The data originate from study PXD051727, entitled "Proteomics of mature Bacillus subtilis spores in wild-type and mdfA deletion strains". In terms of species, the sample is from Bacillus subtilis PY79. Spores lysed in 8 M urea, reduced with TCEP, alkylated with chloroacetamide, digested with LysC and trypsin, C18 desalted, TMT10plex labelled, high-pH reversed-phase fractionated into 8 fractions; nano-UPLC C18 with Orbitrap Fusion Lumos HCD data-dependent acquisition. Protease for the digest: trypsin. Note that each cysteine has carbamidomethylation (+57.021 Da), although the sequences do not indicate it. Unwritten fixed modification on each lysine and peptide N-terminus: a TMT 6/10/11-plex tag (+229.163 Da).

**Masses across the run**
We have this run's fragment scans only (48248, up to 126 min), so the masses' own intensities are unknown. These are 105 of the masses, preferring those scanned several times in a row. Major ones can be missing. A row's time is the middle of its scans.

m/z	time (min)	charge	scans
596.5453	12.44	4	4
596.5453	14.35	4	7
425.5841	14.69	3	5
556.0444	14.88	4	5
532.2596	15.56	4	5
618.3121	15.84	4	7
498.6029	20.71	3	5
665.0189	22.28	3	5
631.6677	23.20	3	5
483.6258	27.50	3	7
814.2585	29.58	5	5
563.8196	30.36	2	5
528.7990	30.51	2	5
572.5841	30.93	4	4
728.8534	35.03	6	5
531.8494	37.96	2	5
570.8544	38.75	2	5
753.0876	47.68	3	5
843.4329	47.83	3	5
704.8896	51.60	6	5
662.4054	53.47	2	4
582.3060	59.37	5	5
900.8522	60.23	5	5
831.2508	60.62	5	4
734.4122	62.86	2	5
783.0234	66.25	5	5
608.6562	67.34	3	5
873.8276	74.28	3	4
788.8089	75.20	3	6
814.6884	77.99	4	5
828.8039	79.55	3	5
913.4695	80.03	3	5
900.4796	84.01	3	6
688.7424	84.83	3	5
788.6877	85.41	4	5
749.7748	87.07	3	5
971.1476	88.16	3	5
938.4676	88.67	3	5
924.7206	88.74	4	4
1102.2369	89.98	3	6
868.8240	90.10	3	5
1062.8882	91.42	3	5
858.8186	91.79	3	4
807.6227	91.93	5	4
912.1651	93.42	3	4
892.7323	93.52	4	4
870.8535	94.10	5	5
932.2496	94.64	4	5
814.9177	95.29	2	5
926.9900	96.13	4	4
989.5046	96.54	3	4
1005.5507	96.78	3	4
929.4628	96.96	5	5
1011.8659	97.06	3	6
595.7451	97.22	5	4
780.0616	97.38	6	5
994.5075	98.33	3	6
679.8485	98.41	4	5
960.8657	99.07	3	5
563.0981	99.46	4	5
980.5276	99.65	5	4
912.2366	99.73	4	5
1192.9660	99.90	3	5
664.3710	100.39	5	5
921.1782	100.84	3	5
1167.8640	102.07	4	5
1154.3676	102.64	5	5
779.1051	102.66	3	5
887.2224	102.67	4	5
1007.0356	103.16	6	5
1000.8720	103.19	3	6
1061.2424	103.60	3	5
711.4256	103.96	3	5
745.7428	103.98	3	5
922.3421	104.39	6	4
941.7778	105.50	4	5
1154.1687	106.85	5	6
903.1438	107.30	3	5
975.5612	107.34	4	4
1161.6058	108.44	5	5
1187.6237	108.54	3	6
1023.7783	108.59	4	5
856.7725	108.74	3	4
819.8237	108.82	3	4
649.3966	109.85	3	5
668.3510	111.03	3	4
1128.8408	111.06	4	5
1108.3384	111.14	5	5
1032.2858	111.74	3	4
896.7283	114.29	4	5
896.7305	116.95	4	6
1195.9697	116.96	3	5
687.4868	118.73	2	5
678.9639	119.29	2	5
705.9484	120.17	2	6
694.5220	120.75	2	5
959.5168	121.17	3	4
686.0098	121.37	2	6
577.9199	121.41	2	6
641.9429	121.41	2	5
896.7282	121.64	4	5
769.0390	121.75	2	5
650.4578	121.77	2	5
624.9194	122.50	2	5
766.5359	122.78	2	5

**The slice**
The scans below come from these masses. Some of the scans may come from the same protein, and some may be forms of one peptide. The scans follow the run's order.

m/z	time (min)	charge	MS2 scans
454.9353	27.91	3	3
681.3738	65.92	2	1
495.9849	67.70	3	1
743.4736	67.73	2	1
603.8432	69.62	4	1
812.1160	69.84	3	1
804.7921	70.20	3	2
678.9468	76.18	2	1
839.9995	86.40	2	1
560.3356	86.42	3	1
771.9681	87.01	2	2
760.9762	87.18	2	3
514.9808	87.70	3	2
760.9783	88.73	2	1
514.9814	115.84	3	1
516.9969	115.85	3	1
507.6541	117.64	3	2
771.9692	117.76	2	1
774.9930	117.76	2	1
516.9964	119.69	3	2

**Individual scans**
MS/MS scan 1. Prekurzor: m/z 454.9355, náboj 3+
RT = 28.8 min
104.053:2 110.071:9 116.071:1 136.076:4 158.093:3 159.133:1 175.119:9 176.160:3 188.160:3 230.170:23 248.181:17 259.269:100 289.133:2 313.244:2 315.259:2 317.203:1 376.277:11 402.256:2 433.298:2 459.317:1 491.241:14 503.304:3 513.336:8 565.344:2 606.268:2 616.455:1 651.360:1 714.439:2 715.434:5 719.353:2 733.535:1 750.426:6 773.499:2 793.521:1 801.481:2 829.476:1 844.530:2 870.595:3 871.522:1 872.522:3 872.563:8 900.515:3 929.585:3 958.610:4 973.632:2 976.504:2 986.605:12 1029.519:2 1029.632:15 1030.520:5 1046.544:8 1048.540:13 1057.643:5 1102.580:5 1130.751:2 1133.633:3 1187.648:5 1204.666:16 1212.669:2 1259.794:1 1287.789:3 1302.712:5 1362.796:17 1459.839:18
Annotated peaks:
ion	m/z
intact tag	230.170
precursor	1362.796
y5	491.241
b6	986.605
y1	175.119
b4	872.563
b7	1057.643
a6	958.610
y1-NH3	158.093
b5	929.585
y6	606.268
M immonium	104.053
y2-NH3	289.133
y7	719.353
a2	616.455
Candidate sequences:
1) GKLN(deam)GGAMR (very high)

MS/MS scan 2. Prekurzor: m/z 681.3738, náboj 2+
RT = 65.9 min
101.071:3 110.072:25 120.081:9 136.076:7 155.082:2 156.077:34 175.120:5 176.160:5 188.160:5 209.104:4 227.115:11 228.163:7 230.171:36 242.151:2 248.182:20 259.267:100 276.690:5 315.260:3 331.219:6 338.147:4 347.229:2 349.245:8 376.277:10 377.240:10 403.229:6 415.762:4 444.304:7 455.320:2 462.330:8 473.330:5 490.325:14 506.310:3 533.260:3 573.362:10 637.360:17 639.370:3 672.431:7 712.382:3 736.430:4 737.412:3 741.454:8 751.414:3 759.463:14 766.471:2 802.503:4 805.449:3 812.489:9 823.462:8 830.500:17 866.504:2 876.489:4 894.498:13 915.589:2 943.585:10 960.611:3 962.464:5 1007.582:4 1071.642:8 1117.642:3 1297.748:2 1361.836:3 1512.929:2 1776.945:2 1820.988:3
Annotated peaks:
ion	m/z
intact tag	230.171
y1	156.077
H immonium	110.072
b6-CH4SO	830.500
b3	637.360
b5-CH4SO	759.463
b2	490.325
b6	894.498
y2	227.115
b7-CH4SO	943.585
b3-CH4SO	573.362
b1	377.240
F immonium	120.081
b8-CH4SO	1071.642
a2	462.330
a1	349.245
b5	823.462
b4-CH4SO	672.431
b7	1007.582
y2-H2O	209.104
b6-H2O	876.489
y3-NH3	338.147
b4	736.430
b5-H2O	805.449
Q immonium	101.071
b8-H2O	1117.642
a6	866.504
Candidate sequences:
1) FIM(ox)VSALQAH (very high)

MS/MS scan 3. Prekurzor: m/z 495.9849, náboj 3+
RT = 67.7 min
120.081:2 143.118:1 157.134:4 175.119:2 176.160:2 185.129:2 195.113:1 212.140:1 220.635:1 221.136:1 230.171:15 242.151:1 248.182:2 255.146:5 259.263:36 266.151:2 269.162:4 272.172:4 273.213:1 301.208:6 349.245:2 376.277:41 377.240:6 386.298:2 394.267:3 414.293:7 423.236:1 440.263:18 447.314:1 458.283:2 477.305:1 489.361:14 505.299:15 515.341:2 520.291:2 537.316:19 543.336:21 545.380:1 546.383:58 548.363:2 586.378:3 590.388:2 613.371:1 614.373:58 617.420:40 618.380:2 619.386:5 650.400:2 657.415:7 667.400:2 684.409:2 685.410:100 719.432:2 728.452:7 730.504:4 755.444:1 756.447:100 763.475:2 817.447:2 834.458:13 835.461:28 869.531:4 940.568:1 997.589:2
Annotated peaks:
ion	m/z
b6	756.447
b5	685.410
b4	614.373
y3	546.383
y1	376.277
y4	617.420
b3	543.336
intact tag	230.171
y2	489.361
a6	728.452
b2	414.293
a5	657.415
b1	301.208
y5	730.504
b7	869.531
AI-CO internal	157.134
a4	586.378
b9	997.589
a3	515.341
b5-H2O	667.400
a2	386.298
AI internal	185.129
b8	940.568
IAG internal	242.151
a1	273.213
Candidate sequences:
1) AIEAAAIAGIK (very high)
Looks chimeric with: FQLTDIPPAPR [z=3] - y1 175.119, y2 272.172, y4 440.263, b2 505.299, y5 537.316, b3 618.380, y6 650.400, b4 719.432, b5 834.458

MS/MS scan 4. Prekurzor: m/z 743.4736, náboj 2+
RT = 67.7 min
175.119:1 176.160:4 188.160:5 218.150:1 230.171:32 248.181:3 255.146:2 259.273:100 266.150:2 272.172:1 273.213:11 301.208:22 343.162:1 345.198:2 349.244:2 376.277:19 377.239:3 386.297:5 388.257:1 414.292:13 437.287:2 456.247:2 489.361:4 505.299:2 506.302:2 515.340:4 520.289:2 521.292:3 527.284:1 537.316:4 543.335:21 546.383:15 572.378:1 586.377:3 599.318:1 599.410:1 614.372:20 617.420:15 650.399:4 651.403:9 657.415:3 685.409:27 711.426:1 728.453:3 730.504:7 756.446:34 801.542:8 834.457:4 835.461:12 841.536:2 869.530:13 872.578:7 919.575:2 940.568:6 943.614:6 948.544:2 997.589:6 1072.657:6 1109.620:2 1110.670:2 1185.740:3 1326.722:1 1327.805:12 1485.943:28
Same neutral mass as scan 3, in a different charge state and at about the same time. The peaks in common include scan 3's b7, b8, b9, y1, y2, y3, y4 and y5.
Annotated peaks:
ion	m/z
b6	756.446
intact tag	230.171
precursor	1485.943
b5	685.409
b1	301.208
b3	543.335
b4	614.372
y1	376.277
y3	546.383
y4	617.420
b7	869.530
b2	414.292
a1	273.213
y6	801.542
y5	730.504
y7	872.578
b9	997.589
b8	940.568
y8	943.614
y9	1072.657
a2	386.297
y2	489.361
a3	515.340
a5	657.415
a4	586.377
y10	1185.740
a6	728.453
b10	1110.670
a7	841.536
EAAA internal	343.162
y4-H2O	599.410
Candidate sequences:
1) AIEAAAIAGIK (very high)

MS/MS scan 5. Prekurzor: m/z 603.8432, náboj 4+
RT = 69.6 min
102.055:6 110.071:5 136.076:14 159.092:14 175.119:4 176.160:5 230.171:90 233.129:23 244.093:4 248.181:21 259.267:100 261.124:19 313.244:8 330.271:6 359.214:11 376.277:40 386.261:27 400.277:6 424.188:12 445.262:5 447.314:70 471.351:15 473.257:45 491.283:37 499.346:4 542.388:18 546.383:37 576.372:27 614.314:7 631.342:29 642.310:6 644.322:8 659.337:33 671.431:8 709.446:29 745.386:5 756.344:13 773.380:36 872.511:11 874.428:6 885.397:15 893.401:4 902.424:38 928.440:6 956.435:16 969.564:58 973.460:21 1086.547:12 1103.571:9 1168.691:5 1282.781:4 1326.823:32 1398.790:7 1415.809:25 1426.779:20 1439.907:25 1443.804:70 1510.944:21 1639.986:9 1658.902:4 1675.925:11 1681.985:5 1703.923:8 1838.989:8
Annotated peaks:
ion	m/z
intact tag	230.171
b8	1443.804
y2	447.314
y6	969.564
b2	473.257
y1	376.277
b5	902.424
y3	546.383
b4	773.380
b3	659.337
y7	1326.823
a3	631.342
y4	709.446
a8	1415.809
y8	1439.907
PY-CO internal	233.129
y9	1510.944
b6	973.460
b8-NH3	1426.779
PY internal	261.124
ALK internal	542.388
b6-NH3	956.435
b5-NH3	885.397
LK internal	471.351
Y immonium	136.076
W immonium	159.092
b7	1086.547
PYY internal	424.188
b1	359.214
y5	872.511
a10	1675.925
y10	1639.986
EALK internal	671.431
b10	1703.923
a5	874.428
E immonium	102.055
b3-NH3	642.310
a4	745.386
a2	445.262
NE internal	244.093
Candidate sequences:
1) ENWNEALKPYYVAK (very high)

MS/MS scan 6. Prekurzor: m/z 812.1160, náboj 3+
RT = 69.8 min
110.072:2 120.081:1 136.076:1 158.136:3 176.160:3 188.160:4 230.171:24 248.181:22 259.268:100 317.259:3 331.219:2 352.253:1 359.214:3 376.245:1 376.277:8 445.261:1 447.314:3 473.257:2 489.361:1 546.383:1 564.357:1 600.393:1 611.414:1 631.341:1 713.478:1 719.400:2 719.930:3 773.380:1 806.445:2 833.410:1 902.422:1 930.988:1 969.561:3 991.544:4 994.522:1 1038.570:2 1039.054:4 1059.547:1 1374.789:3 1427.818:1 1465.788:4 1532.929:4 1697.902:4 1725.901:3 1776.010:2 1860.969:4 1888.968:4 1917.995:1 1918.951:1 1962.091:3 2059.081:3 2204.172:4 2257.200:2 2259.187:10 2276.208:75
Annotated peaks: none made
Candidate sequences: unknown

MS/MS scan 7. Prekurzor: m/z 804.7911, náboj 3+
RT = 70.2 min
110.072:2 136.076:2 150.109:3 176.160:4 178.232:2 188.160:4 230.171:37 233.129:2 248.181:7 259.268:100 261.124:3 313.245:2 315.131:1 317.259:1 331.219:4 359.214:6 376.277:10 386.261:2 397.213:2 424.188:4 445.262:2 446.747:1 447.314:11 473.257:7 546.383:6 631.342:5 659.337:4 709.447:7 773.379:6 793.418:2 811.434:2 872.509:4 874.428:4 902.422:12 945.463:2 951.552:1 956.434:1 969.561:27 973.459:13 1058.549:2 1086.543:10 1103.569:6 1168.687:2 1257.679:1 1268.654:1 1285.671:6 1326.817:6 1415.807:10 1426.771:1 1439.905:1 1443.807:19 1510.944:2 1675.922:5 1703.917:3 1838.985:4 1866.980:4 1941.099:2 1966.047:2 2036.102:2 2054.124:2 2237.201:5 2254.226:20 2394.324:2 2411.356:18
The same neutral mass as scan 5, at another charge. The peaks in common include that scan's y2, y3, y4, y5, y6, y7, y8 and y9.
Annotated peaks:
ion	m/z
intact tag	230.171
y6	969.561
b8	1443.807
b6	973.459
b5	902.422
y2	447.314
y1	376.277
b7	1086.543
a8	1415.807
y4	709.447
b2	473.257
y3	546.383
y7	1326.817
b4	773.379
b1	359.214
a10	1675.922
a3	631.342
a5	874.428
b3	659.337
b11	1866.980
a1	331.219
y5	872.509
a11	1838.985
PYY internal	424.188
b10	1703.917
b12	1966.047
Y immonium	136.076
a7	1058.549
a6	945.463
y9	1510.944
a2	445.262
b6-NH3	956.434
NEA internal	315.131
b8-NH3	1426.771
y8	1439.905
Candidate sequences:
1) ENWNEALKPYYVAK (very high)

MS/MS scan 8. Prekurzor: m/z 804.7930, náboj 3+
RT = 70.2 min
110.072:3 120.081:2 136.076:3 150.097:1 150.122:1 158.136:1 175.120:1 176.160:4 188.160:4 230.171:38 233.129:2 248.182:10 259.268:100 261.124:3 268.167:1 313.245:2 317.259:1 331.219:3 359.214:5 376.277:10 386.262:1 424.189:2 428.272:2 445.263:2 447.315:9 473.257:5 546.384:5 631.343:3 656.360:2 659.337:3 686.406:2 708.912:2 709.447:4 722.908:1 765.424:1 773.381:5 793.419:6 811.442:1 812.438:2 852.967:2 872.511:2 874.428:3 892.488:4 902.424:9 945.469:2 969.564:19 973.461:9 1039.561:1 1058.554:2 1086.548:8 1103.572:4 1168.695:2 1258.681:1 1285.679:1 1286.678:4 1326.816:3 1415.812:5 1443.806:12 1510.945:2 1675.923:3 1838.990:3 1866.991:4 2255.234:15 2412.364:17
Same precursor as scan 7 and at about the same time. Shared peaks include scan 7's y1, y2, y3, y4, y5, y6, y7 and y9.
Annotated peaks:
ion	m/z
intact tag	230.171
y6	969.564
precursor	2412.364
b8	1443.806
y1	376.277
b6	973.461
y2	447.315
b5	902.424
b7	1086.548
b1	359.214
a8	1415.812
y3	546.384
b2	473.257
b4	773.381
y4	709.447
b11	1866.991
a3	631.343
y7	1326.816
a5	874.428
a11	1838.990
b3	659.337
a1	331.219
Y immonium	136.076
PYY internal	424.189
y9	1510.945
y5	872.511
a6	945.469
a7	1058.554
a2	445.263
Candidate sequences:
1) ENWNEALKPYYVAK (very high)

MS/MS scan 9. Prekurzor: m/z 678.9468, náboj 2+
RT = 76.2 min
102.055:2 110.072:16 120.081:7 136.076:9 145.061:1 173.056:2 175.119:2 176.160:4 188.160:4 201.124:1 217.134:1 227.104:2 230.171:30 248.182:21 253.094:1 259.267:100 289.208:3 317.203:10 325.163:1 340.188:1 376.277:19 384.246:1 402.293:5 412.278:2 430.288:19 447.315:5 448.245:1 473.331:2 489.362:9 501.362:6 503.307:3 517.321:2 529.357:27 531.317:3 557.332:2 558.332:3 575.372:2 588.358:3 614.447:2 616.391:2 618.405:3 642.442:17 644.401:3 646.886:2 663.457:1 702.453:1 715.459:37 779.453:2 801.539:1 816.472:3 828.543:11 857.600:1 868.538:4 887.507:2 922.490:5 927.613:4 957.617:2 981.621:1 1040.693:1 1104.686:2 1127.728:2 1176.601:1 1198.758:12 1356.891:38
Annotated peaks:
ion	m/z
precursor	1356.891
y4	715.459
intact tag	230.171
b3	529.357
b2	430.288
y1	376.277
b4	642.442
y5	828.543
b1	317.203
y2	489.362
a3	501.362
a2	402.293
b6	868.538
y6	927.613
a1	289.208
y3	618.405
E immonium	102.055
a4	614.447
b2-H2O	412.278
LPE internal	340.188
y7	1040.693
b7	981.621
Candidate sequences:
1) SLVLPELK (very high)

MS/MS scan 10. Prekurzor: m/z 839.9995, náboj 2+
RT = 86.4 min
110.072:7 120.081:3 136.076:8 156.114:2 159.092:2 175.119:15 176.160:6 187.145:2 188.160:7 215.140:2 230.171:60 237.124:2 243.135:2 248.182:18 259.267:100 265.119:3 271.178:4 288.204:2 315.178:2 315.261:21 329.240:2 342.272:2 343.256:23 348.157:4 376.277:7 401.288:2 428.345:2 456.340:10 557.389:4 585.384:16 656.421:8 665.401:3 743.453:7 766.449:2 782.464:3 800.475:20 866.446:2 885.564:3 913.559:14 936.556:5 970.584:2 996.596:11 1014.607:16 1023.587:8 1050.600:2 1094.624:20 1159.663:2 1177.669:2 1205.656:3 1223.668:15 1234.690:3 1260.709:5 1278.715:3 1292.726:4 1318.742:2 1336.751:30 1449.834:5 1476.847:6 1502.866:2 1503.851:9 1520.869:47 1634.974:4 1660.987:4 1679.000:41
Annotated peaks:
ion	m/z
intact tag	230.171
precursor	1679.000
y12	1336.751
b1	343.256
a1	315.261
y10	1094.624
b6	800.475
b3	585.384
b8	1014.607
y1	175.119
y11	1223.668
b7	913.559
b8-H2O	996.596
b2	456.340
Y immonium	136.076
b4	656.421
y9	1023.587
b5	743.453
y8	936.556
b10-H2O	1260.709
a3	557.389
y2-NH3	271.178
b10	1278.715
y5	665.401
a7	885.564
TY internal	265.119
b6-H2O	782.464
y11-H2O	1205.656
y2	288.204
b9-H2O	1159.663
y12-H2O	1318.742
y6	766.449
LT internal	215.140
TY-CO internal	237.124
b9	1177.669
LE internal	243.135
y3	401.288
LT-CO internal	187.145
a2	428.345
Candidate sequences:
1) ILEASGLTYTIIR (very high)

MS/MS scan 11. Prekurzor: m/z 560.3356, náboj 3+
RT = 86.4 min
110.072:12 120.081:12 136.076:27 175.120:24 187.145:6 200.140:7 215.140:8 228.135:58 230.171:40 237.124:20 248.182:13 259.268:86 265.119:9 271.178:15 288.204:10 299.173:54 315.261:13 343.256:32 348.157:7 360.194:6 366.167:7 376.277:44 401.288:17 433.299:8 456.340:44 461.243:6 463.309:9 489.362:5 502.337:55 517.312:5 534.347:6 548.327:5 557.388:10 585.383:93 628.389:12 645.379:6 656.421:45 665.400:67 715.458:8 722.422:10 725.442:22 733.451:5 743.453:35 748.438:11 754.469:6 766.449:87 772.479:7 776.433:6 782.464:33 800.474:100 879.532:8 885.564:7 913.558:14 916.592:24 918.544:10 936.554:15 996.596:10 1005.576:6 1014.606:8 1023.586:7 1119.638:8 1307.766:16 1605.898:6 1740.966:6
Same neutral mass as scan 10, in a different charge state and at about the same time. Recurring here: scan 10's b8, y1, y2, y3, y5, y6, y8 and y9.
Annotated peaks:
ion	m/z
b6	800.474
b3	585.383
y6	766.449
y5	665.400
y4	502.337
b4	656.421
b2	456.340
intact tag	230.171
b5	743.453
b6-H2O	782.464
b1	343.256
Y immonium	136.076
y1	175.120
b5-H2O	725.442
TY-CO internal	237.124
y3	401.288
y8	936.554
y2-NH3	271.178
b7	913.558
a1	315.261
y6-H2O	748.438
a3	557.388
b8-H2O	996.596
y8-H2O	918.544
y2	288.204
TY internal	265.119
b8	1014.606
y7	879.532
a5	715.458
LT internal	215.140
a7	885.564
y9	1023.586
TYT-H2O internal	348.157
TYT internal	366.167
a6	772.479
y9-H2O	1005.576
LT-CO internal	187.145
Candidate sequences:
1) ILEASGLTYTIIR (very high)

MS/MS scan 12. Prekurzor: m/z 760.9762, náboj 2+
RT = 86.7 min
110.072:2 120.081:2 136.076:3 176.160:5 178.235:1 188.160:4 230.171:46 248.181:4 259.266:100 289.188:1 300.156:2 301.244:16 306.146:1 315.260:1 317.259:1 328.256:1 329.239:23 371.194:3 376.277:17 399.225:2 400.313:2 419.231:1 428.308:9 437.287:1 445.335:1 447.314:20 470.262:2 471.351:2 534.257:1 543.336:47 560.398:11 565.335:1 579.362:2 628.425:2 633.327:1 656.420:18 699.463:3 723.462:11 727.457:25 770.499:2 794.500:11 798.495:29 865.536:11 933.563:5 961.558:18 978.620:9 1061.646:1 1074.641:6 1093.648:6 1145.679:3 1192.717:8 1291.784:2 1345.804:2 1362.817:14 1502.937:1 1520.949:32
Annotated peaks:
ion	m/z
b3	543.336
intact tag	230.171
precursor	1520.949
b6	798.495
b5	727.457
b1	329.239
y2	447.314
b4	656.420
b7	961.558
y1	376.277
a1	301.244
y6	865.536
y3	560.398
y4	723.462
y5	794.500
y7	978.620
b2	428.308
y9	1192.717
b8	1074.641
y8	1093.648
a7	933.563
b9	1145.679
Y immonium	136.076
DLAA internal	371.194
a5	699.463
a4	628.425
a2	400.313
a6	770.499
DLA internal	300.156
VDLA internal	399.225
AAY internal	306.146
LAAY internal	419.231
Candidate sequences:
1) VVDLAAYIAK (very high)

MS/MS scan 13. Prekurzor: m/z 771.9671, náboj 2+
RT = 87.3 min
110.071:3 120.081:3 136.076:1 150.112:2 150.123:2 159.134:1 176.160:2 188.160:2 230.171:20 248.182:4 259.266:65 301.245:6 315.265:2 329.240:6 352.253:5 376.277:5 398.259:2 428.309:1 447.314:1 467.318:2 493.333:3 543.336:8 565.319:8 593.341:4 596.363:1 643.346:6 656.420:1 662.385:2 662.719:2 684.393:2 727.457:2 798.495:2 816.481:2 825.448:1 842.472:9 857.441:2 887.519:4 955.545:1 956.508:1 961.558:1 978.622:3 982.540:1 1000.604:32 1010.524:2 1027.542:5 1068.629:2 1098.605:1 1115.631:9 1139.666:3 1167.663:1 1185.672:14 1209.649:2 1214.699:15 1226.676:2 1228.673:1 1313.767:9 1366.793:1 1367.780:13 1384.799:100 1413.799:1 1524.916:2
Annotated peaks: none made
Candidate sequences: unknown

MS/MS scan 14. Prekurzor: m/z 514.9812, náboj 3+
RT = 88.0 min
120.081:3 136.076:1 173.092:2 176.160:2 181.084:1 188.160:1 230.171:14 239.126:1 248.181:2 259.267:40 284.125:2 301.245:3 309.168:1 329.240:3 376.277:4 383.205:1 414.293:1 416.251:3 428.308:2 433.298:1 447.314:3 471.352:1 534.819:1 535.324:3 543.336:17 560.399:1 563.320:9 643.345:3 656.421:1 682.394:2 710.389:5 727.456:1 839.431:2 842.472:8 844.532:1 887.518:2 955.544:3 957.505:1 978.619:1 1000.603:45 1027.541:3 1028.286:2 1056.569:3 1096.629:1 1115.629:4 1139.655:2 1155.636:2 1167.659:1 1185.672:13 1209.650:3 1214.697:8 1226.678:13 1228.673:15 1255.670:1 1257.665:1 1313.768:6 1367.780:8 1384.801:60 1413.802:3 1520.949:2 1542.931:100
Annotated peaks: none made
Candidate sequences: no reliable match

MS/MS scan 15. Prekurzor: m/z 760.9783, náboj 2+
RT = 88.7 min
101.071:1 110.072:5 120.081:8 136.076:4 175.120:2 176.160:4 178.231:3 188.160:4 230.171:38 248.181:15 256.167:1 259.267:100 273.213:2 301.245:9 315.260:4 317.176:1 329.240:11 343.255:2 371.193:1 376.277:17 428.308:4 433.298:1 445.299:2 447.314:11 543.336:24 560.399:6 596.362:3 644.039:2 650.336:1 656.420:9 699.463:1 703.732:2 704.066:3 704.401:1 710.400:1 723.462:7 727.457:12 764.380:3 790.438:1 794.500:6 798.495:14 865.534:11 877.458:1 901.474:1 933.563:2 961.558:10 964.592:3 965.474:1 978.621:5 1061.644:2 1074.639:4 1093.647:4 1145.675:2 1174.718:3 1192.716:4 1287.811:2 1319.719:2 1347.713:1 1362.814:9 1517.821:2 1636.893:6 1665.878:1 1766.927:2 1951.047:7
Same precursor as scan 12, but 2 min later. The peaks in common include scan 12's y2, y3, y4, y5, y6, y7, y8 and y9.
Annotated peaks:
ion	m/z
intact tag	230.171
b3	543.336
y1	376.277
b6	798.495
b5	727.457
y2	447.314
b1	329.240
y6	865.534
b7	961.558
a1	301.245
b4	656.420
y4	723.462
y5	794.500
y3	560.399
y7	978.621
y9	1192.716
b2	428.308
b8	1074.639
y8	1093.647
Y immonium	136.076
a7	933.563
b9	1145.675
DLAA internal	371.193
LAA internal	256.167
a5	699.463
Candidate sequences:
1) VVDLAAYIAK (very high)

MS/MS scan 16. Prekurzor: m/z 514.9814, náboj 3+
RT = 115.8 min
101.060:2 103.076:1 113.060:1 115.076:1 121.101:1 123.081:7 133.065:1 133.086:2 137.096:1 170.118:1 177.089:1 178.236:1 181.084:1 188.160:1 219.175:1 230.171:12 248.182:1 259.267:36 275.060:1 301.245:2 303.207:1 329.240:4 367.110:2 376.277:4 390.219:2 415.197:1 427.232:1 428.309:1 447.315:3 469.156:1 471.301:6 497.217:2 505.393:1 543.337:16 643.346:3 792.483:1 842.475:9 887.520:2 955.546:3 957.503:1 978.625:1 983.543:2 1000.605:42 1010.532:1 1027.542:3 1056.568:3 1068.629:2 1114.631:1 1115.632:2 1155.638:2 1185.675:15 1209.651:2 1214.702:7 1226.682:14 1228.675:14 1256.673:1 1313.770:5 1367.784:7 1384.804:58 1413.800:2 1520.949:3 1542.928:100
Annotated peaks: none made
Candidate sequences: no reliable match

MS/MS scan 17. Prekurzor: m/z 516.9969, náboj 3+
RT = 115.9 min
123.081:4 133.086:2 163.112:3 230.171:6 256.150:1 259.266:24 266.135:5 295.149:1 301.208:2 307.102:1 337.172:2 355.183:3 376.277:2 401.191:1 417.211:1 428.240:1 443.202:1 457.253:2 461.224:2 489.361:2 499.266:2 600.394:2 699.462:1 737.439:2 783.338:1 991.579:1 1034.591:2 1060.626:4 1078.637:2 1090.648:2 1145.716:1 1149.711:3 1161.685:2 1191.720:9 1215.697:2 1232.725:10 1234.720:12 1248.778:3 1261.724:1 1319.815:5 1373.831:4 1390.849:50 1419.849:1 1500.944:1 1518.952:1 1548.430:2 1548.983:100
Annotated peaks:
ion	m/z
precursor	1548.983
intact tag	230.171
b8	1060.626
y9	1248.778
y8	1149.711
b4	600.394
y2	489.361
y1	376.277
y4	737.439
b1	301.208
b5	699.462
Candidate sequences:
1) AVSLVLPELK with a sodium ion in place of a proton (+21.982 Da) (unlocalised) (low)

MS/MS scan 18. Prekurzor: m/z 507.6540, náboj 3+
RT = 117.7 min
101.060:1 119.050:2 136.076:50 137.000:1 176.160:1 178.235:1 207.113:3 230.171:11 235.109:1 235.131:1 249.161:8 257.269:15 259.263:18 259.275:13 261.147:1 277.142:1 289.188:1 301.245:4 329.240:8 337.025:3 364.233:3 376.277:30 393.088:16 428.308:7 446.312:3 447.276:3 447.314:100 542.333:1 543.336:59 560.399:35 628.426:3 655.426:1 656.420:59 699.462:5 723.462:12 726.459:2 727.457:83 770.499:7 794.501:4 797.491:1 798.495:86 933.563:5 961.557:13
Same neutral mass as scan 15, in a different charge state, but 29 min later. The peaks in common include that scan's b5, b6, b7, y1, y2, y3, y4 and y5.
Annotated peaks:
ion	m/z
y2	447.314
b6	798.495
b5	727.457
b3	543.336
b4	656.420
Y immonium	136.076
y3	560.399
y1	376.277
b7	961.557
y4	723.462
intact tag	230.171
b1	329.240
b2	428.308
a6	770.499
a7	933.563
a5	699.462
y5	794.501
a1	301.245
a4	628.426
AY-CO internal	207.113
AY internal	235.109
Candidate sequences:
1) VVDLAAYIAK (very high)

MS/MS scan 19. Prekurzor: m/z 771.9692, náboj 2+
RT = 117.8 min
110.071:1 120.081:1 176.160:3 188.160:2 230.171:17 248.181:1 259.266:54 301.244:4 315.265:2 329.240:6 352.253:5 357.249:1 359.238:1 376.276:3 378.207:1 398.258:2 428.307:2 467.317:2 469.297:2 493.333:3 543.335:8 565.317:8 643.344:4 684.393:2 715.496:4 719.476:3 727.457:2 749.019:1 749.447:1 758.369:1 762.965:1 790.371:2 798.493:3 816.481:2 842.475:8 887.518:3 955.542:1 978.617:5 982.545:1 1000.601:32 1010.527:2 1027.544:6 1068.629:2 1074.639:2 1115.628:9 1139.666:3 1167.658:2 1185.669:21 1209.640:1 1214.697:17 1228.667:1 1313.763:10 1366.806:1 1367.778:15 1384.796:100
Annotated peaks: none made
Candidate sequences: unassigned

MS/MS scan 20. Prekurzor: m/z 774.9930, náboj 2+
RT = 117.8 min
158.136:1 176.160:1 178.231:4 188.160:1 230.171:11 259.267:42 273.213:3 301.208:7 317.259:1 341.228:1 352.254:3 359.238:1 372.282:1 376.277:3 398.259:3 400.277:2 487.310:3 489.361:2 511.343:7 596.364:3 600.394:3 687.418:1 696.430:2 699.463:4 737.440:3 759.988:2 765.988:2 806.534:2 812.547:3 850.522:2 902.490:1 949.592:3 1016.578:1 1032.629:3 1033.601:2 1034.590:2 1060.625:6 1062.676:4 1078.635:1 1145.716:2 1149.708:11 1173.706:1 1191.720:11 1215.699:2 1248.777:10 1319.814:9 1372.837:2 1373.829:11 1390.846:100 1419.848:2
Compared with scan 9, the neutral mass is about 192.09 Da heavier. The peaks in common include scan 9's y1 and y2. Shifted by that mass: scan 9's b6 to 1060.625 (b8 here), b7 to 1173.706 (b9 here).
Annotated peaks:
ion	m/z
y8	1149.708
intact tag	230.171
y9	1248.777
b1	301.208
b8	1060.625
b5	699.463
y7	1062.676
b4	600.394
a8	1032.629
y6	949.592
b6	812.547
a1	273.213
y4	737.440
b3	487.310
y1	376.277
b2	400.277
precursor-H2O^2	765.988
y2	489.361
y5	850.522
a9	1145.716
b9	1173.706
a2	372.282
Candidate sequences:
1) AVSLVLPELK with a sodium ion in place of a proton (+21.982 Da); the site is not settled (high)

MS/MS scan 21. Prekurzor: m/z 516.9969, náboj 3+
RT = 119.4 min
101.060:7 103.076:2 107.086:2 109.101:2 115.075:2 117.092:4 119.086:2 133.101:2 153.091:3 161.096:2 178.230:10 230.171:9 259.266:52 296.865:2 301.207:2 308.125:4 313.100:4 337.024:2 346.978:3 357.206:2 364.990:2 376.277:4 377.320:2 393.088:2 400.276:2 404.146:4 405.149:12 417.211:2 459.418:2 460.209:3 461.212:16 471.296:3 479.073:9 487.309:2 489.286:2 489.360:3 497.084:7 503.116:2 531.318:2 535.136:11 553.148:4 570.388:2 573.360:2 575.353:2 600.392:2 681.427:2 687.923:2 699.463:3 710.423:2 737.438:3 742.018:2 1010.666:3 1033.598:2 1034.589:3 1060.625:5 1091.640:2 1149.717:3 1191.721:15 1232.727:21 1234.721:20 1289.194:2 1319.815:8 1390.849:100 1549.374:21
Annotated peaks:
ion	m/z
intact tag	230.171
b8	1060.625
y1	376.277
b5	699.463
y4	737.438
y2	489.360
y8	1149.717
b1	301.207
b4	600.392
b2	400.276
y8^2	575.353
b3	487.309
Candidate sequences:
1) AVSLVLPELK + a sodium ion in place of a proton (+21.982 Da) (site open) (low)

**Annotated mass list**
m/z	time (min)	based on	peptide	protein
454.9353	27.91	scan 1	GKLN(deam)GGAMR	gapA
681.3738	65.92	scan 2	FIM(ox)VSALQAH	yhfK
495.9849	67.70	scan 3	AIEAAAIAGIK	yhfK
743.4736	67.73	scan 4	AIEAAAIAGIK	yhfK
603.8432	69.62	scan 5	ENWNEALKPYYVAK	yhfK
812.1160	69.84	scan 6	unknown	-
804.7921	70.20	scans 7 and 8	ENWNEALKPYYVAK	yhfK
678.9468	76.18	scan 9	SLVLPELK	gapA
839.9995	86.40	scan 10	ILEASGLTYTIIR	yhfK
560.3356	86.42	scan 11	ILEASGLTYTIIR	yhfK
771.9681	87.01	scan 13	unknown	-
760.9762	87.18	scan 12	VVDLAAYIAK	gapA
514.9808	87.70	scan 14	unknown	-
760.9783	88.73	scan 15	VVDLAAYIAK	gapA
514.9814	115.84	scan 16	unknown	-
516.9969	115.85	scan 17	AVSLVLPELK plus a sodium ion in place of a proton (+21.982 Da), site not determined (only a guess)	gapA, if the peptide is right
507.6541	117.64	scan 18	VVDLAAYIAK	gapA
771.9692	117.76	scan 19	unknown	-
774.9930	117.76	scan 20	AVSLVLPELK and a sodium ion in place of a proton (+21.982 Da), position not fixed by the fragments	gapA
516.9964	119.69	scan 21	AVSLVLPELK with a sodium ion in place of a proton (+21.982 Da) (unlocalised) (only a guess)	gapA, if the peptide is right

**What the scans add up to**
- Scans 1, 9, 12, 15, 18 and 20: 4 peptides of Glyceraldehyde-3-phosphate dehydrogenase 1 (gapA, P09124). These scans cover residues 215-233 and 323-332 of its 335 residues. Scans 17 and 21 may belong here too.
- Scans 2, 3, 4, 5, 7, 8, 10 and 11: 4 peptides of Uncharacterized sugar epimerase YhfK (yhfK, O07609). These scans cover residues 96-106, 108-117, 120-133 and 139-151 of its 214 residues.